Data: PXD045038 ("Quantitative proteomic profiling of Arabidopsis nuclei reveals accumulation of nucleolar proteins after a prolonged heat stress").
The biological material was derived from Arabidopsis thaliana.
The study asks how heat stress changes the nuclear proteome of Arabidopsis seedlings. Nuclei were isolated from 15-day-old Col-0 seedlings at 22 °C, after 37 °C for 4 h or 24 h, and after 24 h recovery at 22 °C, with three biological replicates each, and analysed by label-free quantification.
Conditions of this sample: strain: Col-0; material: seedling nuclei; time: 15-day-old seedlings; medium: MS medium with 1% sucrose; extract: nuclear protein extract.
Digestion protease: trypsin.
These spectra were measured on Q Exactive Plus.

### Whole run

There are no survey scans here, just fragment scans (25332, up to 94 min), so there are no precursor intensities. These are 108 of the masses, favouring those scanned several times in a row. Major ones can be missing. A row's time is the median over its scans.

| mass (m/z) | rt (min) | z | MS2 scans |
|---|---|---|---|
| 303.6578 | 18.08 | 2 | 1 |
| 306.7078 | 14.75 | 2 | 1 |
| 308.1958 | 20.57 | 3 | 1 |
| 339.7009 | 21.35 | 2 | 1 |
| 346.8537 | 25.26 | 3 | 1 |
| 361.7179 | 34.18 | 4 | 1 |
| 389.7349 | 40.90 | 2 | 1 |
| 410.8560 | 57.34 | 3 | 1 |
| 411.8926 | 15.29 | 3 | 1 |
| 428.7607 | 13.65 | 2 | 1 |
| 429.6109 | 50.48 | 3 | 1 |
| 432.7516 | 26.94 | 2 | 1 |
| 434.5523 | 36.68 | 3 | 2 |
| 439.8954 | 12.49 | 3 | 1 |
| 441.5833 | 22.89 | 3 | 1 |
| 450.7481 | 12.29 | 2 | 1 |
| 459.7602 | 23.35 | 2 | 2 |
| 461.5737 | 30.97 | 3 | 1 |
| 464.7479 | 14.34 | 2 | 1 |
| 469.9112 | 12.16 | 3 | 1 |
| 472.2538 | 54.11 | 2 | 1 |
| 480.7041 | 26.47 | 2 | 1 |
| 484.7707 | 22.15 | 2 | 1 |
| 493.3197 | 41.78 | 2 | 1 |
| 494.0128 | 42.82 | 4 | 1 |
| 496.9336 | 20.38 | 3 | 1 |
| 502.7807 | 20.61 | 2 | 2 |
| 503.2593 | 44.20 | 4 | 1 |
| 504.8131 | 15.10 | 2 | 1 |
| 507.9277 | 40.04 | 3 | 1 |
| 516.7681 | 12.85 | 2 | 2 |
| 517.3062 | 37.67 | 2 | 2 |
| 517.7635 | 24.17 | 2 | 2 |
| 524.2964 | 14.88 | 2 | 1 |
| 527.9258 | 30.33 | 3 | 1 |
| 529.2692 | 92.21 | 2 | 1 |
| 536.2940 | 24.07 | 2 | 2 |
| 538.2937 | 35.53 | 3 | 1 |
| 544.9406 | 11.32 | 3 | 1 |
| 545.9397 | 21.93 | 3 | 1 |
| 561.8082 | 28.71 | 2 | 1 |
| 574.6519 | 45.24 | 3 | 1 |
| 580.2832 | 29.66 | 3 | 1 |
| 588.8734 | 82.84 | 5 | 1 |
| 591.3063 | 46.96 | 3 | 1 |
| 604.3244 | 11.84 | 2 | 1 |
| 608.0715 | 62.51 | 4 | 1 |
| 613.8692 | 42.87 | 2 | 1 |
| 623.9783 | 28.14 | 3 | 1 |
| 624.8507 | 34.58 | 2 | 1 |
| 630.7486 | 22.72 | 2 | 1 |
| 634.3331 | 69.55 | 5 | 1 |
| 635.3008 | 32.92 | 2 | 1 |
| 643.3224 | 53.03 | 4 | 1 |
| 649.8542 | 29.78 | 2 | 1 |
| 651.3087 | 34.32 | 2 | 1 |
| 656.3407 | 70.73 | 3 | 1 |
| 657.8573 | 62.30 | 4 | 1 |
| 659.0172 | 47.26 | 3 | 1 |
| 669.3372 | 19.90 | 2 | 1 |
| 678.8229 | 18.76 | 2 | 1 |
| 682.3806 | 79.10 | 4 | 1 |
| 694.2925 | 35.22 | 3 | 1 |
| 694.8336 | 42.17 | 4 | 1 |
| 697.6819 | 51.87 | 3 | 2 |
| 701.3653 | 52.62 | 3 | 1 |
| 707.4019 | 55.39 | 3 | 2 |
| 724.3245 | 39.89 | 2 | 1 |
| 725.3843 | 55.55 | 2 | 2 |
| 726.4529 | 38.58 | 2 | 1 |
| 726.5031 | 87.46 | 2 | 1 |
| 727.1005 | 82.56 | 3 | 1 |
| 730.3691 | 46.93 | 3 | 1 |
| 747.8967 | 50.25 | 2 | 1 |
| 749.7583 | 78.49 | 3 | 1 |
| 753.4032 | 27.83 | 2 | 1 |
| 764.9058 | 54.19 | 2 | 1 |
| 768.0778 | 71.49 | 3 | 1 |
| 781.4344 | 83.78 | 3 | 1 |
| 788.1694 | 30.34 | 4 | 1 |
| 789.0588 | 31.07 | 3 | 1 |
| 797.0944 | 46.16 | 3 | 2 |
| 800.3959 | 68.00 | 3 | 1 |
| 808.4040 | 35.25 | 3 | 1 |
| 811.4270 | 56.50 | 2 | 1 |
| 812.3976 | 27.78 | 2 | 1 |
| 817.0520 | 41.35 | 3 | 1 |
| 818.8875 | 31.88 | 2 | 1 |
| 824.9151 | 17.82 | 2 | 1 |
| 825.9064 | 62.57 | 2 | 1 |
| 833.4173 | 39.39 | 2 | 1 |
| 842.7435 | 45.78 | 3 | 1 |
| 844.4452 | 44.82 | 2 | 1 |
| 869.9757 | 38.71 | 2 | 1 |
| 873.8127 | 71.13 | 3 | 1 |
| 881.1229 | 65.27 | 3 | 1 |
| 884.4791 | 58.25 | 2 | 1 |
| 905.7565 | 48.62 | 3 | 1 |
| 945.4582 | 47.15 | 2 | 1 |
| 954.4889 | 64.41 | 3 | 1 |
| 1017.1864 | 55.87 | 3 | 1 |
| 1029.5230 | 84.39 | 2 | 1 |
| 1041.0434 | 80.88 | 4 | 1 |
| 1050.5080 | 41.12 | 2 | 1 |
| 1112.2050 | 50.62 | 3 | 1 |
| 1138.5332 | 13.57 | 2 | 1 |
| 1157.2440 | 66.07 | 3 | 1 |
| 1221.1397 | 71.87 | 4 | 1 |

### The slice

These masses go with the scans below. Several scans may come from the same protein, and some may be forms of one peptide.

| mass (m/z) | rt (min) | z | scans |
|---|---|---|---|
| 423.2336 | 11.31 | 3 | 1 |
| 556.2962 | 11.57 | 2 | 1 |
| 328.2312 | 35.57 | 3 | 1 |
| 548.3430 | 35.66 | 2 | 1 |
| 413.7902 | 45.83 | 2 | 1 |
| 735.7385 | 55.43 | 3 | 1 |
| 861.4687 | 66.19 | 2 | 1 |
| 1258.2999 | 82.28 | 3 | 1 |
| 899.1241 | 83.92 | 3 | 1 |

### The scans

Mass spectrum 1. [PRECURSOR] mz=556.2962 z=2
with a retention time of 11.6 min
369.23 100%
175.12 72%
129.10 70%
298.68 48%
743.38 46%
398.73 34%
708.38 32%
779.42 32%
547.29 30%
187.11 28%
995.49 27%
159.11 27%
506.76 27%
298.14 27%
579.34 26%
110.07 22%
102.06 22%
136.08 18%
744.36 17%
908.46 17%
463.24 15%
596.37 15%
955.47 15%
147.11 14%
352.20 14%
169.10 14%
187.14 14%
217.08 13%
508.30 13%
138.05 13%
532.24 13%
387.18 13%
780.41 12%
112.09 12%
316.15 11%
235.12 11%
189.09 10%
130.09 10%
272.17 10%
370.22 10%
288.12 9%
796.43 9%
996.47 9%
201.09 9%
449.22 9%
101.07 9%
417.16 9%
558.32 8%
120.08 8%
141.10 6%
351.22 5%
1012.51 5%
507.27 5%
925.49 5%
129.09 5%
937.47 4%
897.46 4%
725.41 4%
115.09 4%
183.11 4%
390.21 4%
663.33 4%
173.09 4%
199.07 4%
Fragment annotation: {"175.12": "y1 +R", "272.17": "y2 +P", "369.23": "y3 +P", "596.37": "y5 +AR", "298.68": "y5 2+", "725.41": "y6 +E", "796.43": "y7 +A", "398.73": "y7 2+", "925.49": "y8 +E", "463.24": "y8 2+", "1012.51": "y9 +S", "506.76": "y9 2+", "187.11": "b2 +VS", "316.15": "b3 +E", "387.18": "b4 +A", "743.38": "b7 +EAR", "937.47": "b9 +PP", "351.22": "y3-H2O", "352.20": "y3-NH3", "508.30": "y4-NH3", "579.34": "y5-NH3", "708.38": "y6-NH3", "779.42": "y7-NH3", "390.21": "y7-NH3 2+", "908.46": "y8-NH3", "995.49": "y9-NH3", "169.10": "b2-H2O", "298.14": "b3-H2O", "159.11": "a2", "547.29": "precursor-H2O 2+", "173.09": "int. EA-CO", "189.09": "int. SE-CO", "199.07": "int. SE-H2O", "201.09": "int. EA", "217.08": "int. SE", "288.12": "int. SEA", "417.16": "int. SEAE", "102.06": "imm E", "112.09": "imm R-NH3"}
First choice: VSEAEARPPR, confident
Source protein: RNA-binding protein CP29B, chloroplastic (CP29B, Q9ZUU4) (or a close relative)

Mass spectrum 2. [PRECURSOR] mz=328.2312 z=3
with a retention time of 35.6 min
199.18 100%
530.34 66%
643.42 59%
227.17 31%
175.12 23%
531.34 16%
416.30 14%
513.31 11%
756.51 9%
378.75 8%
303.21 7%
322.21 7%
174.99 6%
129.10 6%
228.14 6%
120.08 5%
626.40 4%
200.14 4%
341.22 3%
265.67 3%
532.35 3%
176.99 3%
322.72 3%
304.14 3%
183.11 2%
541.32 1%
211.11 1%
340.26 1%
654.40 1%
Fragment annotation: {"175.12": "y1 +R", "303.21": "y2 +K", "416.30": "y3 +L", "530.34": "y4 +N", "265.67": "y4 2+", "643.42": "y5 +L", "322.21": "y5 2+", "756.51": "y6 +L", "378.75": "y6 2+", "227.17": "b2 +LL", "340.26": "b3 +L", "200.14": "y3-NH3 2+", "513.31": "y4-NH3", "626.40": "y5-NH3", "199.18": "a2"}
First choice: LLLLNLKR, confident
Source protein: Histone H1.1 (At1g06760, P26568)

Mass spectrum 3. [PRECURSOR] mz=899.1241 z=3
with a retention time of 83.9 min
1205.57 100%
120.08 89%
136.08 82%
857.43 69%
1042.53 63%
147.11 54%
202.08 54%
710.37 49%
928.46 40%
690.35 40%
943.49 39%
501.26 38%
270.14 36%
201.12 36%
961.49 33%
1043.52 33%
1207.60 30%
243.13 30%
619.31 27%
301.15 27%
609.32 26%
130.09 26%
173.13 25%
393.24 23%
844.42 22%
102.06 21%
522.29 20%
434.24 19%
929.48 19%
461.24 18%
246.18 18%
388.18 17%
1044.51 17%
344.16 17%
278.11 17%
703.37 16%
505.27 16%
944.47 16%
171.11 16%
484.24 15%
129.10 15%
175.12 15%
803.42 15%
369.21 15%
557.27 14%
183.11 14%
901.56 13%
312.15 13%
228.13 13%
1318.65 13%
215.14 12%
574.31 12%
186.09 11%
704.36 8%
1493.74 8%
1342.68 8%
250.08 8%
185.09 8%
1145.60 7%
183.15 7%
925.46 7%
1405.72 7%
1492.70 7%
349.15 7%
Fragment annotation: {"147.11": "y1 +K", "246.18": "y2 +V", "393.24": "y3 +F", "522.29": "y4 +E", "609.32": "y5 +S", "710.37": "y6 +T", "857.43": "y7 +F", "928.46": "y8 +A", "1042.53": "y9 +N", "1205.57": "y10 +Y", "1318.65": "y11 +I", "1405.72": "y12 +S", "703.37": "y12 2+", "1492.70": "y13 +S", "201.12": "b2 +IS", "501.26": "b5 +SVN", "961.49": "b9", "129.10": "y1-H2O", "130.09": "y1-NH3", "505.27": "y4-NH3", "183.11": "b2-H2O", "270.14": "b3-H2O", "369.21": "b4-H2O", "484.24": "b5-NH3", "844.42": "b8-H2O", "943.49": "b9-H2O", "944.47": "b9-NH3", "173.13": "a2", "186.09": "int. NA", "215.14": "int. LE-CO", "243.13": "int. LE", "301.15": "int. SVN", "349.15": "int. YNA", "388.18": "int. SSVN", "461.24": "int. PYTV", "102.06": "imm E", "120.08": "imm F", "136.08": "imm Y"}
First choice: ISSVNPYTVLESSIYNAFTSEFVK, possible; alternatively LSSVNPYTVLESSIYNAFTSEFVK, possible
Mass alone cannot separate the I and L versions.
Source protein: Peptidase A1 domain-containing protein (C24_LOCUS274, A0A5S9SDS5)

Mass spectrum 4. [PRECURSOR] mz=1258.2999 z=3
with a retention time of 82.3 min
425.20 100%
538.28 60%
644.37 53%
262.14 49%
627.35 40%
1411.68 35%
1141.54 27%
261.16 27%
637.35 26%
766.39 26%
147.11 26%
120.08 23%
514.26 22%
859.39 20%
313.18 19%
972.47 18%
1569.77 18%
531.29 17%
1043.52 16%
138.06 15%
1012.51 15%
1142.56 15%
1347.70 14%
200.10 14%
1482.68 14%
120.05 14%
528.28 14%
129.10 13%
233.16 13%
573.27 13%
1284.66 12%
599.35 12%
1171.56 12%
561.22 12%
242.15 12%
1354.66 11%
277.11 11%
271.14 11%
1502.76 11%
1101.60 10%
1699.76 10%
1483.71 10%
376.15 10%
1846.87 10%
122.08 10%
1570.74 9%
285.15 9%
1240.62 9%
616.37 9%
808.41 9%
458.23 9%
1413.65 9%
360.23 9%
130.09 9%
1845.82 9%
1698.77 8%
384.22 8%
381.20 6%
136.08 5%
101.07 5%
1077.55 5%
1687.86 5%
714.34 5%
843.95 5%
Fragment annotation: {"147.11": "y1 +K", "262.14": "y2 +D", "425.20": "y3 +Y", "538.28": "y4 +I", "637.35": "y5 +V", "766.39": "y6 +E", "1012.51": "y8 +M(ox)V", "1141.54": "y9 +E", "1240.62": "y10 +V", "1354.66": "y11 +N", "1411.68": "y12 +G", "1482.68": "y13 +A", "1569.77": "y14 +S", "1698.77": "y15 +E", "1845.82": "y16 +F", "261.16": "b2 +LF", "360.23": "b3 +V", "531.29": "b5 +GN", "644.37": "b6 +L", "1101.60": "b10", "1502.76": "b14", "129.10": "y1-H2O", "130.09": "y1-NH3", "514.26": "b5-NH3", "627.35": "b6-NH3", "233.16": "a2", "616.37": "a6", "200.10": "int. AQ", "242.15": "int. QL", "271.14": "int. VGN", "277.11": "int. FE", "285.15": "int. GNL", "313.18": "int. AQL", "376.15": "int. VEM(ox)", "384.22": "int. VGNL", "458.23": "int. PFNV", "101.07": "imm Q", "120.08": "imm F", "136.08": "imm Y", "1699.76": "y15 isotope"}
First choice: LFVGNLPFNVDSAQLAQLFESAGNVEM(ox)VEVIYDK, confident
Source protein: RNA-binding protein CP29B, chloroplastic (CP29B, Q9ZUU4)

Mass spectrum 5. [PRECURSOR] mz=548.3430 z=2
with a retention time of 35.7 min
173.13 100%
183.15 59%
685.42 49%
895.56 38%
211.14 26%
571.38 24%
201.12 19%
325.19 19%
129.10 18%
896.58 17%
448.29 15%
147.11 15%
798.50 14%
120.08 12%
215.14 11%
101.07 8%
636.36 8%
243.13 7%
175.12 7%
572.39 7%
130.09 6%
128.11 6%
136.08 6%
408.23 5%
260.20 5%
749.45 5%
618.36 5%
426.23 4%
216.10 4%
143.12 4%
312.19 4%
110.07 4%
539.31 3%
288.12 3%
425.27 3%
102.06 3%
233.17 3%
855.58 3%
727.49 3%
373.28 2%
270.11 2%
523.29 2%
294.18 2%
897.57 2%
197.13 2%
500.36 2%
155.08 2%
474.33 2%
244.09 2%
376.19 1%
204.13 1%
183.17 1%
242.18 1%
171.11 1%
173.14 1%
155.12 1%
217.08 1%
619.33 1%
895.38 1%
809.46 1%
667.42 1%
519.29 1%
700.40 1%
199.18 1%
Fragment annotation: {"147.11": "y1 +K", "260.20": "y2 +L", "373.28": "y3 +L", "474.33": "y4 +T", "571.38": "y5 +P", "685.42": "y6 +N", "798.50": "y7 +I", "895.56": "y8 +P", "448.29": "y8 2+", "201.12": "b2 +TV", "129.10": "y1-H2O", "130.09": "y1-NH3", "667.42": "y6-H2O", "173.13": "a2", "183.15": "int. PI-CO", "197.13": "int. VP", "211.14": "int. PI", "215.14": "int. TL", "312.19": "int. PTL", "325.19": "int. PIN", "425.27": "int. PTLL", "426.23": "int. INPT", "523.29": "int. PINPT", "636.36": "int. PINPTL"}
First choice: TVPINPTLLK, confident
Source protein: Peptidase A1 domain-containing protein (C24_LOCUS274, A0A5S9SDS5)

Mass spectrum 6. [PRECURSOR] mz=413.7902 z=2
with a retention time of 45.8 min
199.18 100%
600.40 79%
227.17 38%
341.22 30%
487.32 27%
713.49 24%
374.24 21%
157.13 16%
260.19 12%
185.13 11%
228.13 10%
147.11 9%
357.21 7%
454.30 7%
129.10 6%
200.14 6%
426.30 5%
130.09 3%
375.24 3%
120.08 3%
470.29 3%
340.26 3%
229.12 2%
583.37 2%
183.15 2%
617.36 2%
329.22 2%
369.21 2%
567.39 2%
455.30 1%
Compared with scan 2, this peptide measures about 156.11 Da lighter. The peaks in common include that scan's b2 and b3. Shifted by that mass: that scan's y3 to 260.19 (y2 here), y4 to 374.24 (y3 here), y5 to 487.32 (y4 here), y6 to 600.40 (y5 here).
Fragment annotation: {"147.11": "y1 +K", "260.19": "y2 +L", "374.24": "y3 +N", "487.32": "y4 +L", "600.40": "y5 +L", "713.49": "y6 +L", "227.17": "b2 +LL", "340.26": "b3 +L", "567.39": "b5 +LN", "129.10": "y1-H2O", "130.09": "y1-NH3", "357.21": "y3-NH3", "470.29": "y4-NH3", "583.37": "y5-NH3", "199.18": "a2", "200.14": "int. LN-CO", "228.13": "int. LN", "341.22": "int. LLN"}
First choice: LLLLNLK, probable
Source protein: Histone H1.1 (At1g06760, P26568) (or a close relative)

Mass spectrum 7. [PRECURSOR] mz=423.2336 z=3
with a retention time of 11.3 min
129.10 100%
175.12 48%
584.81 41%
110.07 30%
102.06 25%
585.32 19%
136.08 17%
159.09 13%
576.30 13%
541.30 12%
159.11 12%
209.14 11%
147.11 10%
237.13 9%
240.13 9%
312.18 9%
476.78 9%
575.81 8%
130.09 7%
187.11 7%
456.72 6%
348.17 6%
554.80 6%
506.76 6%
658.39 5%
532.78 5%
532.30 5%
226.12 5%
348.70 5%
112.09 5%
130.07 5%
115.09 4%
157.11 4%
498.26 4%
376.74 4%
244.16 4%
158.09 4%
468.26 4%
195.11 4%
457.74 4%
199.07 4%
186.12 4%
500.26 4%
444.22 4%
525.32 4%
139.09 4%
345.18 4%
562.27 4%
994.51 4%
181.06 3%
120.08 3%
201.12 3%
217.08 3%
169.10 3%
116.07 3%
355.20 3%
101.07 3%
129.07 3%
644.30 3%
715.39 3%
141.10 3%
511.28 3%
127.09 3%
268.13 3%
Against scan 1, the neutral mass is about 156.10 Da heavier. Shared peaks include scan 1's b2 and y1. Shifted by that mass, divided by the ion's charge: that scan's y3 to 525.32 (y4 here), y5 2+ to 376.74 (y6 2+ here), y7 2+ to 476.78 (y8 2+ here), y8 2+ to 541.30 (y9 2+ here), y9 2+ to 584.81 (y10 2+ here).
Fragment annotation: {"175.12": "y1 +R", "525.32": "y4 +PPR", "376.74": "y6 2+ +AR", "476.78": "y8 2+ +AE", "541.30": "y9 2+ +E", "584.81": "y10 2+ +S", "187.11": "b2 +VS", "157.11": "y1-H2O", "158.09": "y1-NH3", "468.26": "y8-NH3 2+", "532.30": "y9-H2O 2+", "532.78": "y9-NH3 2+", "575.81": "y10-H2O 2+", "576.30": "y10-NH3 2+", "169.10": "b2-H2O", "159.11": "a2", "102.06": "imm E", "112.09": "imm R-NH3"}
First choice: VSEAEARPPRR, confident
Source protein: RNA-binding protein CP29B, chloroplastic (CP29B, Q9ZUU4)

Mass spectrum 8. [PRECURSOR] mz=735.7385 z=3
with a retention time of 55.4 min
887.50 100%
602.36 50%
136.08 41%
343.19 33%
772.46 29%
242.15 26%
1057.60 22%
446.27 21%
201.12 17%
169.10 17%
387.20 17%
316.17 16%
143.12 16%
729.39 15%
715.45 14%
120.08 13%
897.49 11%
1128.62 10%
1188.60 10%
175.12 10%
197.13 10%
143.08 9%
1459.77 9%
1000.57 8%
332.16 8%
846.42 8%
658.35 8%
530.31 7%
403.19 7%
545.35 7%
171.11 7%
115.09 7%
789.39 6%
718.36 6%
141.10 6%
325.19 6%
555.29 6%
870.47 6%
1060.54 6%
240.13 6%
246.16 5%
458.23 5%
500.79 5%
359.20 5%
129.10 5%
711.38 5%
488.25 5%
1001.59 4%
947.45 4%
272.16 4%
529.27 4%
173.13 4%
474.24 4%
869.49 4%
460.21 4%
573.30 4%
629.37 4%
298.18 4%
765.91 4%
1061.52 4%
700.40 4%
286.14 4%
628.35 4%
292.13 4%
Fragment annotation: none made
First choice: unidentified

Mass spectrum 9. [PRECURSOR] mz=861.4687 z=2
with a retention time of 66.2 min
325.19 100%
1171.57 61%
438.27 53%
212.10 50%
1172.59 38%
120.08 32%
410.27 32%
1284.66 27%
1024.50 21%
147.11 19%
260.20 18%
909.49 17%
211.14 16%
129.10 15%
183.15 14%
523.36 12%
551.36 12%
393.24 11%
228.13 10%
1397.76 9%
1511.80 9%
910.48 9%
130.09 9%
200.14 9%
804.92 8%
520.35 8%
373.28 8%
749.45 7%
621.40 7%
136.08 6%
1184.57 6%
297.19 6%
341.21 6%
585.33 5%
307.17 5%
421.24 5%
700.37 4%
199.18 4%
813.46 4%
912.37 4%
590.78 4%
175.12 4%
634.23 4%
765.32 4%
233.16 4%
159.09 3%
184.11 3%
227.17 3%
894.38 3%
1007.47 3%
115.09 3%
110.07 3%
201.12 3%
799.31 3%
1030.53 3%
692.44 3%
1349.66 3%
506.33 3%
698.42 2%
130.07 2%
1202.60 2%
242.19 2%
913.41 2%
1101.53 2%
Fragment annotation: {"147.11": "y1 +K", "260.20": "y2 +L", "373.28": "y3 +L", "520.35": "y4 +F", "621.40": "y5 +T", "692.44": "y6 +A", "749.45": "y7 +G", "909.49": "y8 +C(cam)", "1024.50": "y9 +D", "1171.57": "y10 +F", "1284.66": "y11 +I", "1397.76": "y12 +L", "1511.80": "y13 +N", "804.92": "y14 2+ +P", "211.14": "b2 +IP", "325.19": "b3 +N", "438.27": "b4 +L", "551.36": "b5 +I", "698.42": "b6 +F", "813.46": "b7 +D", "1101.53": "b10 +C(cam)GA", "1202.60": "b11 +T", "1349.66": "b12 +F", "129.10": "y1-H2O", "130.09": "y1-NH3", "242.19": "y2-H2O", "1007.47": "y9-NH3", "307.17": "b3-H2O", "421.24": "b4-NH3", "1184.57": "b11-H2O", "183.15": "a2", "297.19": "a3", "410.27": "a4", "523.36": "a5", "184.11": "int. PN-CO", "199.18": "int. LI-CO", "200.14": "int. NL-CO", "212.10": "int. PN", "227.17": "int. LI", "228.13": "int. NL", "700.37": "int. PNLIFD", "120.08": "imm F"}
First choice: IPNLIFDC(cam)GATFLLK, confident
Source protein: Peptidase A1 domain-containing protein (C24_LOCUS274, A0A5S9SDS5)

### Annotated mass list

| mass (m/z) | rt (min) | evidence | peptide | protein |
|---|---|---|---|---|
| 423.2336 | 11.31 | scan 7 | VSEAEARPPRR | CP29B |
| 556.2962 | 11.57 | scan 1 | VSEAEARPPR | CP29B (or a close relative) |
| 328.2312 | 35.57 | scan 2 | LLLLNLKR | At1g06760 |
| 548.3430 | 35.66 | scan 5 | TVPINPTLLK | Peptidase A1 domain-containing protein (A0A5S9SDS5) |
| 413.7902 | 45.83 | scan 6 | LLLLNLK | At1g06760 (or a close relative) |
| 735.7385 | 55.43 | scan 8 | unknown | - |
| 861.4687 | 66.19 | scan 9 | IPNLIFDC(cam)GATFLLK | Peptidase A1 domain-containing protein (A0A5S9SDS5) |
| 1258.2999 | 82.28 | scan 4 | LFVGNLPFNVDSAQLAQLFESAGNVEM(ox)VEVIYDK | CP29B |
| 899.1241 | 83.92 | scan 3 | ISSVNPYTVLESSIYNAFTSEFVK (I or L uncertain) | Peptidase A1 domain-containing protein (A0A5S9SDS5) |

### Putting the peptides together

- Scans 1, 4 and 7: 3 peptides of RNA-binding protein CP29B, chloroplastic (CP29B, Q9ZUU4). These scans cover residues 93-126 and 277-287 of its 289 residues. 1 of the peptides could also come from a close relative.
- Scans 2 and 6: 2 peptides of Histone H1.1 (At1g06760, P26568). These scans cover residues 105-112 of its 274 residues. 1 of the peptides could also come from a close relative.
- Scans 3, 5 and 9: 3 peptides of Peptidase A1 domain-containing protein (C24_LOCUS274, A0A5S9SDS5). These scans cover residues 153-167, 267-276 and 288-311 of its 433 residues.